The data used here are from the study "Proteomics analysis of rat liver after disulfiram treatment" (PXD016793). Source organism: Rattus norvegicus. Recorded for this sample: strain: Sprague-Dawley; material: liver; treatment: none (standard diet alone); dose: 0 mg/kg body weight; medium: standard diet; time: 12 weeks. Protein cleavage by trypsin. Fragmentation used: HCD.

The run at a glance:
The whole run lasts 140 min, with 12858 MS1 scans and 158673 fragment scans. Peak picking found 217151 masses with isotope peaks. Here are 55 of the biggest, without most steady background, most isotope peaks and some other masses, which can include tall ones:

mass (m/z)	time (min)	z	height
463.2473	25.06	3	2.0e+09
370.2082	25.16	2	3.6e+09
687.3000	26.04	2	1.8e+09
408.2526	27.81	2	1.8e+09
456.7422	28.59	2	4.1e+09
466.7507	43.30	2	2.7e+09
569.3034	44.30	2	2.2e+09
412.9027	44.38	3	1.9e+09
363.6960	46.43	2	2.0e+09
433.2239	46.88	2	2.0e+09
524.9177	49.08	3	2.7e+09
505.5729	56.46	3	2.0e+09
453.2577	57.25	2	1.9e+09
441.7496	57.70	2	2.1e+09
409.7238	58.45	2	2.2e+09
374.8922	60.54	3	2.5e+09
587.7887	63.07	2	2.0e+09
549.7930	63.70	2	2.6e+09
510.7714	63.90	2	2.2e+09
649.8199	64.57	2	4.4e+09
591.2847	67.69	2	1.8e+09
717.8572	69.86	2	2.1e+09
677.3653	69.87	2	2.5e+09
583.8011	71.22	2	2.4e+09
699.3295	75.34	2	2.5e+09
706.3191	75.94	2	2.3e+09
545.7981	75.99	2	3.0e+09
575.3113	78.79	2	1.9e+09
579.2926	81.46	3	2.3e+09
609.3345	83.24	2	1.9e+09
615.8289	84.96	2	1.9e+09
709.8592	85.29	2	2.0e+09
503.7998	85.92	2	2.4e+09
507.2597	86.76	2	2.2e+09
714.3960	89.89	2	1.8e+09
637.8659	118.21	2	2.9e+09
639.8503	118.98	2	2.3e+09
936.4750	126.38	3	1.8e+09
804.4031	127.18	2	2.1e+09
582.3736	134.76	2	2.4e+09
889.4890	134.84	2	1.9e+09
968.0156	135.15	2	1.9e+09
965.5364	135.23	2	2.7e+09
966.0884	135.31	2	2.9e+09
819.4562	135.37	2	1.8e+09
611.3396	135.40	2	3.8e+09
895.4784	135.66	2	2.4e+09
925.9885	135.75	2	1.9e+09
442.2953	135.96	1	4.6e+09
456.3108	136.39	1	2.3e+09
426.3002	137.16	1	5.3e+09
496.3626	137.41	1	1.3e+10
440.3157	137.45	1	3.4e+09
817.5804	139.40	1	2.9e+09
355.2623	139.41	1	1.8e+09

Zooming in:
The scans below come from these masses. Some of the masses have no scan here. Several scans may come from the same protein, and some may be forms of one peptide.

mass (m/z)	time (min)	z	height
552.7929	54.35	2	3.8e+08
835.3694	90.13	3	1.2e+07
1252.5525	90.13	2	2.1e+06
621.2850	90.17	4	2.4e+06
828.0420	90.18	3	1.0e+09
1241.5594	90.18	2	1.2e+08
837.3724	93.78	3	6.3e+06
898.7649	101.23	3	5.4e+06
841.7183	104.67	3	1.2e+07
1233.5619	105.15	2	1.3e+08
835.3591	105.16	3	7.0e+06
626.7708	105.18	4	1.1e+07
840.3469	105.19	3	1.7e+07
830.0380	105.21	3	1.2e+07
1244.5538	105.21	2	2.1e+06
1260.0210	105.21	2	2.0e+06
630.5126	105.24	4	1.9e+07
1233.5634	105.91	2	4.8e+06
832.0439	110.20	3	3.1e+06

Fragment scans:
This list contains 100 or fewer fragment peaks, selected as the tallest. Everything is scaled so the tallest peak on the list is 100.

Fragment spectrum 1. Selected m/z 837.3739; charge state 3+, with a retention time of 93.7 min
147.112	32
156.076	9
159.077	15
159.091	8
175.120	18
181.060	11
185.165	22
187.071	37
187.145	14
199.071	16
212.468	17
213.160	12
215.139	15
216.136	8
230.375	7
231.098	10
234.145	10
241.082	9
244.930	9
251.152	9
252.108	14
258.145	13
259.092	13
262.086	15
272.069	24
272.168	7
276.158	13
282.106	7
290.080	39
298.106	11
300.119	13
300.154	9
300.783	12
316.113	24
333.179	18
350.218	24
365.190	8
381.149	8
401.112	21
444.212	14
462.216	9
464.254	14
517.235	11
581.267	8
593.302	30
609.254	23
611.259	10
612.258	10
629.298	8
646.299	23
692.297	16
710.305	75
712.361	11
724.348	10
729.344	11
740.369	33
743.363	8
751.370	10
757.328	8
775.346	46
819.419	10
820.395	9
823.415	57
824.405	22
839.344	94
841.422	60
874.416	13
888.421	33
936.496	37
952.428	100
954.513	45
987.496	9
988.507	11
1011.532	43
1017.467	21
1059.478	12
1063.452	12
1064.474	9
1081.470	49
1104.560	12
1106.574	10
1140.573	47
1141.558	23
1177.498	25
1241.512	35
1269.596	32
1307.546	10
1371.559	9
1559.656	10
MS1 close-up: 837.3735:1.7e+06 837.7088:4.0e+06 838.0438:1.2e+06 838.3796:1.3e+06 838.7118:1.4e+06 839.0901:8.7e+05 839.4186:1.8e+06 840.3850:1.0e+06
Proposed peptide: VIHNEFTLGEEC[+57.0215]ELETM[+15.9949]T[+27.9949]GEK - high, 90%
Fragment annotation:
m/z 147.112: y1
m/z 159.077: int. GE-CO
m/z 185.165: a2
m/z 187.071: int. GE
m/z 187.145: int. TL-CO
m/z 213.160: b2
m/z 215.139: int. TL
m/z 231.098: int. ET
m/z 241.082: int. EE-H2O
m/z 251.152: int. IH
m/z 252.108: int. HN
m/z 258.145: y2-H2O
m/z 259.092: int. EE
m/z 262.086: int. EC[+57.0215]-CO
m/z 272.069: int. EC[+57.0215]-H2O
m/z 276.158: y2
m/z 290.080: int. EC[+57.0215]
m/z 300.154: int. LGE
m/z 316.113: int. GEE
m/z 333.179: y3
m/z 350.218: b3
m/z 365.190: int. IHN
m/z 381.149: int. HNE
m/z 444.212: y4-H2O
m/z 462.216: y4
m/z 464.254: b4
m/z 593.302: b5
m/z 609.254: y5
m/z 612.258: y10-H2O(2+)
m/z 646.299: y6-CH4SO
m/z 692.297: y6-H2O
m/z 710.305: y6
m/z 740.369: b6
m/z 775.346: y7-CH4SO
m/z 823.415: b7-H2O
m/z 824.405: b7-NH3
m/z 839.344: y7
m/z 841.422: b7
m/z 936.496: b8-H2O
m/z 952.428: y8
m/z 954.513: b8
m/z 1011.532: b9
m/z 1017.467: y9-CH4SO
m/z 1063.452: y9-H2O
m/z 1081.470: y9
m/z 1140.573: b10
m/z 1177.498: y10-CH4SO
m/z 1241.512: y10
m/z 1269.596: b11

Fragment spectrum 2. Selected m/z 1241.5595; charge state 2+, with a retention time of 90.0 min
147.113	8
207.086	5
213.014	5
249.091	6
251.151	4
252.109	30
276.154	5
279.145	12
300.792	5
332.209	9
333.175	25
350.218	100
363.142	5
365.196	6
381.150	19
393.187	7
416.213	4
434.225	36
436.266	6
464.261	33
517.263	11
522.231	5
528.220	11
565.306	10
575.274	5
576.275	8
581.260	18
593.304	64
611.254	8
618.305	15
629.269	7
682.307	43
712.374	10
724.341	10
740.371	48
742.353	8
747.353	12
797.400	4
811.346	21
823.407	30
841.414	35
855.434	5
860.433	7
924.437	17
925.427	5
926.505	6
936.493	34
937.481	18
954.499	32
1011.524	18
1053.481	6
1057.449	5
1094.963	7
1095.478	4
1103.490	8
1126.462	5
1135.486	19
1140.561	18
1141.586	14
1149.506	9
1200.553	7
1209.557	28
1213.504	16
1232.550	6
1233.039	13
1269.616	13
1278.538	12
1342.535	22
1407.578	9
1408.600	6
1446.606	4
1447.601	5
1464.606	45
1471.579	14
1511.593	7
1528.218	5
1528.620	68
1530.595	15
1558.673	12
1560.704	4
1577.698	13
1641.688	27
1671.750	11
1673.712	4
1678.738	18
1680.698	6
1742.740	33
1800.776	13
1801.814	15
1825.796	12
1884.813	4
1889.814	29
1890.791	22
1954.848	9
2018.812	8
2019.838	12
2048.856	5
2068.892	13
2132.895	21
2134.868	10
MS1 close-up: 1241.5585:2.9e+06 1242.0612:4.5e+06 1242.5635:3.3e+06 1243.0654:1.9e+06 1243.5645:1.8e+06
Against scan 1, the neutral mass is about 28.00 Da lighter. The peaks in common include scan 1's b7, b8, b9, b10, b11, y1, y2 and y3. Moved by the same mass: scan 1's y4 to 434.225, y5 to 581.260, y6 to 682.307, y7 to 811.346, y8 to 924.437.
Proposed peptide: VIHNEFTLGEEC[+57.0215]ELETM[+15.9949]TGEK - very high, 99%
Fragment annotation:
m/z 147.113: y1
m/z 249.091: int. TM[+15.9949]
m/z 251.151: int. IH
m/z 252.109: int. HN
m/z 276.154: y2
m/z 332.209: b3-H2O
m/z 333.175: y3
m/z 350.218: b3
m/z 363.142: int. HNE-H2O
m/z 381.150: int. HNE
m/z 416.213: y4-H2O
m/z 434.225: y4
m/z 436.266: a4
m/z 464.261: b4
m/z 517.263: y5-CH4SO
m/z 528.220: int. HNEF
m/z 565.306: a5
m/z 576.275: b5-NH3
m/z 581.260: y5
m/z 593.304: b5
m/z 618.305: y6-CH4SO
m/z 682.307: y6
m/z 712.374: a6
m/z 740.371: b6
m/z 747.353: y7-CH4SO
m/z 811.346: y7
m/z 823.407: b7-H2O
m/z 841.414: b7
m/z 860.433: y8-CH4SO
m/z 924.437: y8
m/z 926.505: a8
m/z 936.493: b8-H2O
m/z 937.481: b8-NH3
m/z 954.499: b8
m/z 1011.524: b9
m/z 1053.481: y9
m/z 1094.963: b19-H2O(2+)
m/z 1095.478: b19-NH3(2+)
m/z 1126.462: y19-H2O(2+)
m/z 1135.486: y19(2+)
m/z 1140.561: b10
m/z 1149.506: y10-CH4SO
m/z 1209.557: prec-CH4SO(2+)
m/z 1213.504: y10
m/z 1232.550: prec-H2O(2+)
m/z 1233.039: prec-NH3(2+)
m/z 1269.616: b11
m/z 1342.535: y11
m/z 1464.606: y13-CH4SO
m/z 1471.579: y12
m/z 1511.593: y13-NH3
m/z 1528.620: y13
m/z 1558.673: b13
m/z 1577.698: y14-CH4SO
m/z 1641.688: y14
m/z 1671.750: b14
m/z 1678.738: y15-CH4SO
m/z 1742.740: y15
m/z 1800.776: b15
m/z 1884.813: b16-NH3
m/z 1889.814: y16
m/z 1954.848: y17-CH4SO
m/z 2048.856: b17
m/z 2068.892: y18-CH4SO
m/z 2132.895: y18

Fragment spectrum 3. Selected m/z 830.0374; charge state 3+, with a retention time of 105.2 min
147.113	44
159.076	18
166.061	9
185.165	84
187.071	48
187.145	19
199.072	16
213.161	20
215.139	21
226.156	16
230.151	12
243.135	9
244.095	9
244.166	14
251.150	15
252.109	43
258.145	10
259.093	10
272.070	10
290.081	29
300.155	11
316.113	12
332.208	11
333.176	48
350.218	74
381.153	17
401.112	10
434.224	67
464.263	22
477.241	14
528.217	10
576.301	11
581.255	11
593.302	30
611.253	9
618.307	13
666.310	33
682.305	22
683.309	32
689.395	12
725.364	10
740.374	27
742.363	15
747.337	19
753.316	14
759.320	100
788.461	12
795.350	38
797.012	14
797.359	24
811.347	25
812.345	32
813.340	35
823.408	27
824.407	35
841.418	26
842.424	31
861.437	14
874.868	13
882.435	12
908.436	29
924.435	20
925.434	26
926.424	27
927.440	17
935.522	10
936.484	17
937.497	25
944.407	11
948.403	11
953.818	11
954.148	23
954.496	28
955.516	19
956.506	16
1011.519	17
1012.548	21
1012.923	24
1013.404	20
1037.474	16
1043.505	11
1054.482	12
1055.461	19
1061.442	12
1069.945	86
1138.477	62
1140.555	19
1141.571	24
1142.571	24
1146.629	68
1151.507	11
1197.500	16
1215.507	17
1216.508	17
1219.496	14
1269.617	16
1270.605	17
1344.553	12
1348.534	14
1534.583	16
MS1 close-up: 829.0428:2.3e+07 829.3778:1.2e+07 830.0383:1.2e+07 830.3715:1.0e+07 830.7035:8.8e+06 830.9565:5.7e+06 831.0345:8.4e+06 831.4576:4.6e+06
Against scan 2, this peptide measures about 5.99 Da heavier. Shared peaks include that scan's b7, b8, b9, b10, b11, y1, y3 and y4. Shifted by that mass, divided by the ion's charge: scan 2's y10 to 1219.496, y11 to 1348.534, y13 to 1534.583, y19(2+) to 1138.477.
Proposed peptide: VIHNEFTLGEEC[+57.0215]ELETMTGEK, carrying a sodium ion in place of a proton (+21.982 Da) at an undetermined site - high, 90%
Fragment annotation:
m/z 147.113: y1
m/z 159.076: int. TG
m/z 185.165: a2
m/z 187.071: int. GE
m/z 187.145: int. TL-CO
m/z 213.161: b2
m/z 215.139: int. TL
m/z 243.135: int. LE
m/z 244.095: int. NE
m/z 251.150: int. IH
m/z 252.109: int. HN
m/z 258.145: y2-H2O
m/z 259.093: int. EE
m/z 272.070: int. EC[+57.0215]-H2O
m/z 290.081: int. EC[+57.0215]
m/z 300.155: int. LGE
m/z 316.113: int. GEE
m/z 332.208: b3-H2O
m/z 333.176: y3
m/z 350.218: b3
m/z 381.153: int. HNE
m/z 434.224: y4
m/z 464.263: b4
m/z 528.217: int. HNEF
m/z 593.302: b5
m/z 666.310: y6
m/z 740.374: b6
m/z 759.320: y19(3+)
m/z 795.350: y7
m/z 797.012: y20(3+)
m/z 823.408: b7-H2O
m/z 841.418: b7
m/z 874.868: y15(2+)
m/z 908.436: y8
m/z 936.484: b8-H2O
m/z 948.403: y16(2+)
m/z 954.496: b8
m/z 1011.519: b9
m/z 1012.923: y17(2+)
m/z 1061.442: y18-NH3(2+)
m/z 1069.945: y18(2+)
m/z 1138.477: y19(2+)
m/z 1140.555: b10
m/z 1219.496: y10
m/z 1269.617: b11
m/z 1348.534: y11
m/z 1534.583: y13

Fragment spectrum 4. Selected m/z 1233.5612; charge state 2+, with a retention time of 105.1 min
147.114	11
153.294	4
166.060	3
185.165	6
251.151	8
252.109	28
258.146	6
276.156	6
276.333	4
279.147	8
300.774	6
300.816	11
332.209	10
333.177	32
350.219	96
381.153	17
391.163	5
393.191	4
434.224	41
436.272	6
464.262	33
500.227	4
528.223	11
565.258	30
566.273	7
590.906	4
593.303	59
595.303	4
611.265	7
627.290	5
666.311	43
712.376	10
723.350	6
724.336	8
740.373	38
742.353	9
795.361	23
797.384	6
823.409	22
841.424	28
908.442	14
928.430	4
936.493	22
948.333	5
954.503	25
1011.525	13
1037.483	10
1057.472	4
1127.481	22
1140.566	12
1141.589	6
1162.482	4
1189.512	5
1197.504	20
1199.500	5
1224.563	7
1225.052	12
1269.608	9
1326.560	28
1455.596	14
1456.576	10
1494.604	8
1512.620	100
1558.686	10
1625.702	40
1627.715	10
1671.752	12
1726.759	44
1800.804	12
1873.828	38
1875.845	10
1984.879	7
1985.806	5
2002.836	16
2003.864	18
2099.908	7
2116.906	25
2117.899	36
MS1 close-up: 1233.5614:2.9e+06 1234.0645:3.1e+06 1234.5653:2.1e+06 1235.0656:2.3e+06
Compared with scan 2, this peptide measures about 16.00 Da lighter. Recurring here: that scan's b11, b13, b14, b15, y1, y2, y3 and y4. Shifted by that mass: that scan's y5 to 565.258, y6 to 666.311, y7 to 795.361, y8 to 908.442, y9 to 1037.483.
Proposed peptide: VIHNEFTLGEEC[+57.0215]ELETMTGEK - very high, 99%
Fragment annotation:
m/z 147.114: y1
m/z 185.165: a2
m/z 251.151: int. IH
m/z 252.109: int. HN
m/z 258.146: y2-H2O
m/z 276.156: y2
m/z 332.209: b3-H2O
m/z 333.177: y3
m/z 350.219: b3
m/z 381.153: int. HNE
m/z 391.163: int. NEF
m/z 434.224: y4
m/z 464.262: b4
m/z 528.223: int. HNEF
m/z 565.258: y5
m/z 593.303: b5
m/z 666.311: y6
m/z 712.376: a6
m/z 723.350: b6-NH3
m/z 740.373: b6
m/z 795.361: y7
m/z 823.409: b7-H2O
m/z 841.424: b7
m/z 908.442: y8
m/z 936.493: b8-H2O
m/z 954.503: b8
m/z 1011.525: b9
m/z 1037.483: y9
m/z 1127.481: y19(2+)
m/z 1140.566: b10
m/z 1197.504: y10
m/z 1224.563: prec-H2O(2+)
m/z 1225.052: prec-NH3(2+)
m/z 1269.608: b11
m/z 1326.560: y11
m/z 1455.596: y12
m/z 1494.604: y13-H2O
m/z 1512.620: y13
m/z 1558.686: b13
m/z 1625.702: y14
m/z 1671.752: b14
m/z 1726.759: y15
m/z 1800.804: b15
m/z 1873.828: y16
m/z 1984.879: y17-H2O
m/z 2002.836: y17
m/z 2099.908: y18-NH3
m/z 2116.906: y18
m/z 2117.899: y18 isotope

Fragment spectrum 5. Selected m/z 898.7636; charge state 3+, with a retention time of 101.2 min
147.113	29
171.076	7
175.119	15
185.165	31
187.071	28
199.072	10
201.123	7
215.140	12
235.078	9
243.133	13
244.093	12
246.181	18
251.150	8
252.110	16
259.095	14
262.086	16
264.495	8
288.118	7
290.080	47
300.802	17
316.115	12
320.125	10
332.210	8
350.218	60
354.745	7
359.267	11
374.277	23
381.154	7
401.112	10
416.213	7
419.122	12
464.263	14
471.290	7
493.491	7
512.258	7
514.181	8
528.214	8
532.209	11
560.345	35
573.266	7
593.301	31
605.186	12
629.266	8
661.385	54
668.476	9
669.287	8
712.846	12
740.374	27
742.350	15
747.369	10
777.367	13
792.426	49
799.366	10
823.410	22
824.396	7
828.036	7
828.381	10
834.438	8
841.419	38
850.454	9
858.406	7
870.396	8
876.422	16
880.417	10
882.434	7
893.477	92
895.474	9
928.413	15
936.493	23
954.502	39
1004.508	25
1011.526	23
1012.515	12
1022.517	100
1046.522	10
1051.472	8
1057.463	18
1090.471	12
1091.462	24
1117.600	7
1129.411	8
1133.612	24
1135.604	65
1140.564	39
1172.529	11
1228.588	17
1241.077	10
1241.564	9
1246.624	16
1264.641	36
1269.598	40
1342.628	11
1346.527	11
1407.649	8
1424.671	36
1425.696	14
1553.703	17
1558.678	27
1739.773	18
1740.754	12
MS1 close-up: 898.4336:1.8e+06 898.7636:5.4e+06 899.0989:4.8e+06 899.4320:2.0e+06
Proposed peptide: VIHNEFTLGEEC[+57.0215]ELETMTGEKVK as its M+1 isotope - very high, 99%
Fragment annotation:
m/z 147.113: y1
m/z 185.165: a2
m/z 187.071: int. GE
m/z 215.140: int. TL
m/z 243.133: int. EL
m/z 244.093: int. NE
m/z 246.181: y2
m/z 251.150: int. IH
m/z 252.110: int. HN
m/z 259.095: int. EE
m/z 262.086: int. EC[+57.0215]-CO
m/z 288.118: int. TGE
m/z 290.080: int. EC[+57.0215]
m/z 316.115: int. GEE
m/z 332.210: b3-H2O
m/z 350.218: b3
m/z 374.277: y3
m/z 381.154: int. HNE
m/z 401.112: int. EEC[+57.0215]-H2O
m/z 416.213: int. TGEK
m/z 419.122: int. EEC[+57.0215]
m/z 464.263: b4
m/z 532.209: int. EC[+57.0215]EL
m/z 560.345: y5
m/z 593.301: b5
m/z 661.385: y6
m/z 712.846: y12(2+)
m/z 740.374: b6
m/z 777.367: y13(2+)
m/z 792.426: y7
m/z 823.410: b7-H2O
m/z 824.396: b7-NH3
m/z 841.419: b7
m/z 870.396: y15(2+)
m/z 893.477: y8
m/z 936.493: b8-H2O
m/z 954.502: b8
m/z 1004.508: y9-H2O
m/z 1011.526: b9
m/z 1022.517: y9
m/z 1117.600: y10-H2O
m/z 1135.604: y10
m/z 1140.564: b10
m/z 1172.529: y20(2+)
m/z 1241.077: y21(2+)
m/z 1246.624: y11-H2O
m/z 1264.641: y11
m/z 1269.598: b11
m/z 1407.649: y12-NH3
m/z 1424.671: y12
m/z 1553.703: y13
m/z 1558.678: b13
m/z 1739.773: y15

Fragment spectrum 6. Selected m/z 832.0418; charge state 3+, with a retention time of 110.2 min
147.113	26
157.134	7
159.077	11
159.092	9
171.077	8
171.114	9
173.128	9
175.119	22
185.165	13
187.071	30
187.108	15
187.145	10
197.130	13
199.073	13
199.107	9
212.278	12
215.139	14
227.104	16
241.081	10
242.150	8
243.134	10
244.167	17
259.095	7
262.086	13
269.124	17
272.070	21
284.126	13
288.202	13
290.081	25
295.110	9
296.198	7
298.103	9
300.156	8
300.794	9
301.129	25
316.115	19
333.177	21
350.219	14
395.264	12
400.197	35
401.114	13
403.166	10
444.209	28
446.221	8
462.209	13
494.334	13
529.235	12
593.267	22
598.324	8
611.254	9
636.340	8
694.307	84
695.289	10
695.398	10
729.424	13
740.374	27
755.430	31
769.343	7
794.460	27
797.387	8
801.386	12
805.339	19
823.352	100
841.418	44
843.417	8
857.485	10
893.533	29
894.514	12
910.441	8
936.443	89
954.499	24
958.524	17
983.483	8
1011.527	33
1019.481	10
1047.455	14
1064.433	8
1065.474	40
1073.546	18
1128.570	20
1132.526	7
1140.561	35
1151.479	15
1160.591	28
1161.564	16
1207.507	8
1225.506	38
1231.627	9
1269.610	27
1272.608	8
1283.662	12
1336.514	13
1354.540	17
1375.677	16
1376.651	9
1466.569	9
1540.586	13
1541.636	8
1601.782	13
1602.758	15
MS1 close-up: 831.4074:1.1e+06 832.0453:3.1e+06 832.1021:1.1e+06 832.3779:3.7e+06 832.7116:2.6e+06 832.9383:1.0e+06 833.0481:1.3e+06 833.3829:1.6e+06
Compared with scan 1, this peptide measures about 16.00 Da lighter. The peaks in common include scan 1's b6, b7, b8, b9, b10, b11, y1 and y3. Shifted by that mass: scan 1's y5 to 593.267, y6 to 694.307, y7 to 823.352, y8 to 936.443, y9 to 1065.474.
Proposed peptide: VIHNEFTLGEEC[+57.0215]ELETMT[+27.9949]GEK - high, 85% / something unlisted - very low, 15%
Fragment annotation:
m/z 147.113: y1
m/z 159.077: int. GE-CO
m/z 171.114: int. LG
m/z 185.165: a2
m/z 187.071: int. GE
m/z 187.145: int. TL-CO
m/z 197.130: int. TL-H2O
m/z 215.139: int. TL
m/z 241.081: int. EE-H2O
m/z 243.134: int. EL
m/z 259.095: int. EE
m/z 262.086: int. EC[+57.0215]-CO
m/z 272.070: int. EC[+57.0215]-H2O
m/z 290.081: int. EC[+57.0215]
m/z 298.103: int. GEE-H2O
m/z 300.156: int. LGE
m/z 316.115: int. GEE
m/z 333.177: y3
m/z 350.219: b3
m/z 403.166: int. C[+57.0215]EL
m/z 444.209: y4-H2O
m/z 593.267: y5
m/z 694.307: y6
m/z 740.374: b6
m/z 805.339: y7-H2O
m/z 823.352: y7
m/z 841.418: b7
m/z 936.443: y8
m/z 954.499: b8
m/z 1011.527: b9
m/z 1047.455: y9-H2O
m/z 1064.433: y18-NH3(2+)
m/z 1065.474: y9
m/z 1140.561: b10
m/z 1207.507: y10-H2O
m/z 1225.506: y10
m/z 1269.610: b11
m/z 1354.540: y11
m/z 1466.569: y12-NH3
m/z 1541.636: b13-NH3

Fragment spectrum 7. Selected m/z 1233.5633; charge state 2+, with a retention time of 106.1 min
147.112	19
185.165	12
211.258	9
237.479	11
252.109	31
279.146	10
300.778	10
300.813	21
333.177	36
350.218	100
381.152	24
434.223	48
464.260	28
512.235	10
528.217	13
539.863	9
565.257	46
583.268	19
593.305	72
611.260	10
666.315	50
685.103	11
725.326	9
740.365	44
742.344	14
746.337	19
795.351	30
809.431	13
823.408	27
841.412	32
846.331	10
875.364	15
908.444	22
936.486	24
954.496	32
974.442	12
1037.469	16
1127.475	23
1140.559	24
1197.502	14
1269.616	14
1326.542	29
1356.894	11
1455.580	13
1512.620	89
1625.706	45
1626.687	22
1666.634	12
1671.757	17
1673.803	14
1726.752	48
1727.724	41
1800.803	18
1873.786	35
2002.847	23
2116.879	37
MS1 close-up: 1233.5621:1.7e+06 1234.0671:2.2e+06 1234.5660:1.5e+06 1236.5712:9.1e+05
The same precursor as scan 4. The peaks in common include that scan's y11, y12, y13, y14, y15, y17, y18 and y19(2+).
Proposed peptide: VIHNEFTLGEEC[+57.0215]ELETMTGEK - very high, 99%
Fragment annotation:
m/z 147.112: y1
m/z 185.165: a2
m/z 252.109: int. HN
m/z 333.177: y3
m/z 350.218: b3
m/z 381.152: int. HNE
m/z 434.223: y4
m/z 464.260: b4
m/z 528.217: int. HNEF
m/z 565.257: y5
m/z 593.305: b5
m/z 666.315: y6
m/z 740.365: b6
m/z 795.351: y7
m/z 823.408: b7-H2O
m/z 841.412: b7
m/z 908.444: y8
m/z 936.486: b8-H2O
m/z 954.496: b8
m/z 1037.469: y9
m/z 1127.475: y19(2+)
m/z 1140.559: b10
m/z 1197.502: y10
m/z 1269.616: b11
m/z 1326.542: y11
m/z 1455.580: y12
m/z 1512.620: y13
m/z 1625.706: y14
m/z 1671.757: b14
m/z 1726.752: y15
m/z 1800.803: b15
m/z 1873.786: y16
m/z 2002.847: y17
m/z 2116.879: y18

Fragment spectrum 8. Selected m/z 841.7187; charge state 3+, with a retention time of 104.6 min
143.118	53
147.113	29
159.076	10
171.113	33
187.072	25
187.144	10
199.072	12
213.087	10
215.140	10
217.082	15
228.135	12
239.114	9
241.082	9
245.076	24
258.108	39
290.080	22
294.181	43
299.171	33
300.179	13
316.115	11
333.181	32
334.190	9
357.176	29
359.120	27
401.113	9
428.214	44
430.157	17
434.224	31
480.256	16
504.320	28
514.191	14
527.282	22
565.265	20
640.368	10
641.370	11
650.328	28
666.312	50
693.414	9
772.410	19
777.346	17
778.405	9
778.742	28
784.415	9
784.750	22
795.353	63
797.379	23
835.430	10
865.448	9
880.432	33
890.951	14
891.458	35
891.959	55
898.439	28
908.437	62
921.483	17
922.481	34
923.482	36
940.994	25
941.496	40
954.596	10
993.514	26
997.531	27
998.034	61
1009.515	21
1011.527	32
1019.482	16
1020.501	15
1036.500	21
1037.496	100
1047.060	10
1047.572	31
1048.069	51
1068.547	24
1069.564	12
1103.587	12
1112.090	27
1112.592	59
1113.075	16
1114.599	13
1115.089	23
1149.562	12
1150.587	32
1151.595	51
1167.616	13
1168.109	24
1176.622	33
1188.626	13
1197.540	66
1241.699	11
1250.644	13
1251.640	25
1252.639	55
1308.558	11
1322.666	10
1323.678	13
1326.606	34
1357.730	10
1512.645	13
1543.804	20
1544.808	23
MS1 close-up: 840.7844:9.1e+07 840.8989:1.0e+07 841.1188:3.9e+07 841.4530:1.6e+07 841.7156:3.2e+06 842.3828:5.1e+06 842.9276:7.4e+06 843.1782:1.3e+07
Relative to scan 7, the neutral mass is about 57.02 Da heavier. Shared peaks include scan 7's y1, y3, y4, y5, y6, y7 and y8. Shifted by that mass: scan 7's b5 to 650.328, b7 to 898.439, b8 to 1011.527.
Proposed peptide: VIH[+57.0215]NEFTLGEEC[+57.0215]ELETMTGEK - moderate, 65% / VIHNE[+57.0215]FTLGEEC[+57.0215]ELETMTGEK - very low, 5% / something unlisted - very low, 30%
The fragments leave the site open.
Fragment annotation for the first candidate:
m/z 147.113: y1
m/z 316.115: int. GEE
m/z 333.181: y3
m/z 434.224: y4
m/z 565.265: y5
m/z 650.328: b5
m/z 666.312: y6
m/z 777.346: y7-H2O
m/z 795.353: y7
m/z 880.432: b7-H2O
m/z 898.439: b7
m/z 908.437: y8
m/z 993.514: b8-H2O
m/z 1011.527: b8
m/z 1019.482: y9-H2O
m/z 1037.496: y9
m/z 1068.547: b9
m/z 1308.558: y11-H2O

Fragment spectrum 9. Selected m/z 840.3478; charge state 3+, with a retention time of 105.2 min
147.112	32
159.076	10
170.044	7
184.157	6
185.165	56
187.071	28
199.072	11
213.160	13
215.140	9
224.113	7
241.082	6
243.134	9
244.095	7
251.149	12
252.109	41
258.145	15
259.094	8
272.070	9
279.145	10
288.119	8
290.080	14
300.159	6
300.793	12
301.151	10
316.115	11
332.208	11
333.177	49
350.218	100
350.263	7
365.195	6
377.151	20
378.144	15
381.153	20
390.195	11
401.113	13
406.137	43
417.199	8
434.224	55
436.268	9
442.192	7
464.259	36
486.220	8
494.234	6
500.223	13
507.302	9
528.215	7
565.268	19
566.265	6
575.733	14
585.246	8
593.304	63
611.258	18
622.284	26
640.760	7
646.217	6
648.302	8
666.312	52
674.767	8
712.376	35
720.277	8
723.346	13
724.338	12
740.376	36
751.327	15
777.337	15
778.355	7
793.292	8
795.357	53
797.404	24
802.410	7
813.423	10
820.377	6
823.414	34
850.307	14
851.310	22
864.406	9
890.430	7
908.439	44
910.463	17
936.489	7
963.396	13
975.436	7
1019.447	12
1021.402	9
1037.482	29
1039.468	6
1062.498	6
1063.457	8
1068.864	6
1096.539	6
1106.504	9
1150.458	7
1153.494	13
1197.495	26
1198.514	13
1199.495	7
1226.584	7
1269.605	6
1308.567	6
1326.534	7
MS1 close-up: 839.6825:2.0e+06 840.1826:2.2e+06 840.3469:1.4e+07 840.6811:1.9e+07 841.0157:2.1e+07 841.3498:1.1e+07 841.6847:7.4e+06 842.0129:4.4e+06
Against scan 7, the neutral mass is about 52.91 Da heavier. Shared peaks include scan 7's y4, y5, y6, y7, y8, y9, y10 and y11. Moved by the same mass: that scan's b5 to 646.217, b6 to 793.292.
Proposed peptide: VIHNEFTLGEEC[+57.0215]ELETMTGEK and an iron(III) ion in place of three protons (+52.911 Da), position not fixed by the fragments - high, 90%
Fragment annotation:
m/z 147.112: y1
m/z 185.165: a2
m/z 213.160: b2
m/z 258.145: y2-H2O
m/z 288.119: int. TGE
m/z 316.115: int. GEE
m/z 332.208: b3-H2O
m/z 333.177: y3
m/z 350.218: b3
m/z 365.195: int. IHN
m/z 417.199: y4-NH3
m/z 434.224: y4
m/z 436.268: a4
m/z 464.259: b4
m/z 565.268: y5
m/z 646.217: b5
m/z 648.302: y6-H2O
m/z 666.312: y6
m/z 777.337: y7-H2O
m/z 793.292: b6
m/z 795.357: y7
m/z 890.430: y8-H2O
m/z 908.439: y8
m/z 1037.482: y9
m/z 1197.495: y10
m/z 1308.567: y11-H2O
m/z 1326.534: y11

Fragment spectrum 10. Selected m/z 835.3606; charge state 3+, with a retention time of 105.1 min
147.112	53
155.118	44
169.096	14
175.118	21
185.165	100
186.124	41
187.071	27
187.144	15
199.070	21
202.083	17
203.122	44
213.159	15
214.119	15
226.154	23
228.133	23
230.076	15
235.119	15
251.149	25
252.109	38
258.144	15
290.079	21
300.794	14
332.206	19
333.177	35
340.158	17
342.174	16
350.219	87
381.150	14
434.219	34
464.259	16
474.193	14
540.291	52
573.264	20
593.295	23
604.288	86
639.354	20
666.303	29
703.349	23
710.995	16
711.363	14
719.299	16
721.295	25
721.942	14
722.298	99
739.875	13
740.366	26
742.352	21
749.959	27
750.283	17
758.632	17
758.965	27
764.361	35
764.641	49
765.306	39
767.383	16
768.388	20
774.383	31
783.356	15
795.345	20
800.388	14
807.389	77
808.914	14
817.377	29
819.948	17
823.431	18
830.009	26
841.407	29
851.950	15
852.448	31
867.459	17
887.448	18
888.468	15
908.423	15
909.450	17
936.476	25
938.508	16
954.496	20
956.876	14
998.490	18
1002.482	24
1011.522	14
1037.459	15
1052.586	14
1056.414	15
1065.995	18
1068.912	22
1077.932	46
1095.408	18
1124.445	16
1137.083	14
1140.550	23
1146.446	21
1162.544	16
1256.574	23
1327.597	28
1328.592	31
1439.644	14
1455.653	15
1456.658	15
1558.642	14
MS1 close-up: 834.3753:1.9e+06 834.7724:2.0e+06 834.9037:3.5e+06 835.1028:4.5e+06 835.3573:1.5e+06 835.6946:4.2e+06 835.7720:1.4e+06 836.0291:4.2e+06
Relative to scan 7, the neutral mass is about 37.95 Da heavier. Recurring here: scan 7's b10, y1, y3, y4, y6, y7, y8 and y9. Shifted by that mass, divided by the ion's charge: scan 7's y19(2+) to 1146.446.
Proposed peptide: VIHNEFTLGEEC[+57.0215]ELETMTGEK + a calcium ion in place of two protons (+37.947 Da) (site open) - high, 90%
Fragment annotation:
m/z 147.112: y1
m/z 185.165: a2
m/z 213.159: b2
m/z 258.144: y2-H2O
m/z 332.206: b3-H2O
m/z 333.177: y3
m/z 350.219: b3
m/z 381.150: int. HNE
m/z 434.219: y4
m/z 464.259: b4
m/z 593.295: b5
m/z 666.303: y6
m/z 740.366: b6
m/z 795.345: y7
m/z 841.407: b7
m/z 908.423: y8
m/z 936.476: b8-H2O
m/z 954.496: b8
m/z 1011.522: b9
m/z 1037.459: y9
m/z 1068.912: y18-H2O(2+)
m/z 1077.932: y18(2+)
m/z 1140.550: b10
m/z 1146.446: y19(2+)

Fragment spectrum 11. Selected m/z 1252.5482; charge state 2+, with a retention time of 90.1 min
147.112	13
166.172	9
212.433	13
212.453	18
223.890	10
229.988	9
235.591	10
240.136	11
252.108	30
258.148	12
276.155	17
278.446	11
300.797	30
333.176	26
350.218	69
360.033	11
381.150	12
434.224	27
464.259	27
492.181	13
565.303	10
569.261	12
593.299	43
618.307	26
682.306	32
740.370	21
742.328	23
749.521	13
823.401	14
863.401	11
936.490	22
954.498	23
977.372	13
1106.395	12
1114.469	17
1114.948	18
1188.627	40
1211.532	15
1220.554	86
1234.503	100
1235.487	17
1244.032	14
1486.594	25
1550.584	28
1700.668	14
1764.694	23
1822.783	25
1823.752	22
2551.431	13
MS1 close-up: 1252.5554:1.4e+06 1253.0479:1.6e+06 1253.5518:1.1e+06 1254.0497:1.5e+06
Relative to scan 3, the neutral mass is about 15.99 Da heavier. Recurring here: scan 3's b3, b4, b5, b6, b8, y1, y3 and y4. Moved by the same mass: that scan's y6 to 682.306, y10 to 1235.487, y13 to 1550.584.
Proposed peptide: VIHNEFTLGEEC[+57.0215]ELETM[+15.9949]TGEK with a sodium ion in place of a proton (+21.982 Da) (unlocalised) - high, 90%
Fragment annotation:
m/z 147.112: y1
m/z 252.108: int. HN
m/z 258.148: y2-H2O
m/z 276.155: y2
m/z 333.176: y3
m/z 350.218: b3
m/z 381.150: int. HNE
m/z 434.224: y4
m/z 464.259: b4
m/z 565.303: a5
m/z 593.299: b5
m/z 618.307: y6-CH4SO
m/z 682.306: y6
m/z 740.370: b6
m/z 823.401: b7-H2O
m/z 936.490: b8-H2O
m/z 954.498: b8
m/z 1235.487: y10
m/z 1244.032: prec-NH3(2+)
m/z 1486.594: y13-CH4SO
m/z 1550.584: y13
m/z 1764.694: y15
m/z 1822.783: b15

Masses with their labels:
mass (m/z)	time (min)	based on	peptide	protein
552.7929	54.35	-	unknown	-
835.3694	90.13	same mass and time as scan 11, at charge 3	VIHNEFTLGEEC[+57.0215]ELETM[+15.9949]TGEK with a sodium ion in place of a proton (+21.982 Da); the site is not settled	Fabp1
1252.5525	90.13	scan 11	VIHNEFTLGEEC[+57.0215]ELETM[+15.9949]TGEK with a sodium ion in place of a proton (+21.982 Da); the site is not settled	Fabp1
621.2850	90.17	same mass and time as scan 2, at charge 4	VIHNEFTLGEEC[+57.0215]ELETM[+15.9949]TGEK	Fabp1
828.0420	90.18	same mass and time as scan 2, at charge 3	VIHNEFTLGEEC[+57.0215]ELETM[+15.9949]TGEK	Fabp1
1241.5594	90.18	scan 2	VIHNEFTLGEEC[+57.0215]ELETM[+15.9949]TGEK	Fabp1
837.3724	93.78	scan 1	VIHNEFTLGEEC[+57.0215]ELETM[+15.9949]T[+27.9949]GEK	Fabp1
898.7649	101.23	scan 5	VIHNEFTLGEEC[+57.0215]ELETMTGEKVK as its M+1 isotope	Fabp1
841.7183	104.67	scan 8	VIH[+57.0215]NEFTLGEEC[+57.0215]ELETMTGEK (uncertain)	Fabp1, if the peptide is right
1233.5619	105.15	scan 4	VIHNEFTLGEEC[+57.0215]ELETMTGEK	Fabp1
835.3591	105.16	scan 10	VIHNEFTLGEEC[+57.0215]ELETMTGEK with a calcium ion in place of two protons (+37.947 Da); the site is not settled	Fabp1
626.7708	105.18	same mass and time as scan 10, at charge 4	VIHNEFTLGEEC[+57.0215]ELETMTGEK and a calcium ion in place of two protons (+37.947 Da), position not fixed by the fragments	Fabp1
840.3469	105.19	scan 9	VIHNEFTLGEEC[+57.0215]ELETMTGEK plus an iron(III) ion in place of three protons (+52.911 Da), site not determined	Fabp1
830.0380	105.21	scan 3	VIHNEFTLGEEC[+57.0215]ELETMTGEK plus a sodium ion in place of a proton (+21.982 Da), site not determined	Fabp1
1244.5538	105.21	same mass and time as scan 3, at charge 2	VIHNEFTLGEEC[+57.0215]ELETMTGEK with a sodium ion in place of a proton (+21.982 Da); the site is not settled	Fabp1
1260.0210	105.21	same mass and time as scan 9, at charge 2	VIHNEFTLGEEC[+57.0215]ELETMTGEK + an iron(III) ion in place of three protons (+52.911 Da) (site open)	Fabp1
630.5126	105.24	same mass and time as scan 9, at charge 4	VIHNEFTLGEEC[+57.0215]ELETMTGEK with an iron(III) ion in place of three protons (+52.911 Da) (unlocalised)	Fabp1
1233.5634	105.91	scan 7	VIHNEFTLGEEC[+57.0215]ELETMTGEK	Fabp1
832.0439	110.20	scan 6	VIHNEFTLGEEC[+57.0215]ELETMT[+27.9949]GEK	Fabp1

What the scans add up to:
- Scans 1, 2, 3, 4, 5, 6, 7, 9, 10 and 11: 2 peptides of Fatty acid-binding protein, liver (Fabp1, P02692). These scans cover residues 58-80 of its 127 residues. Scan 8 may belong here too.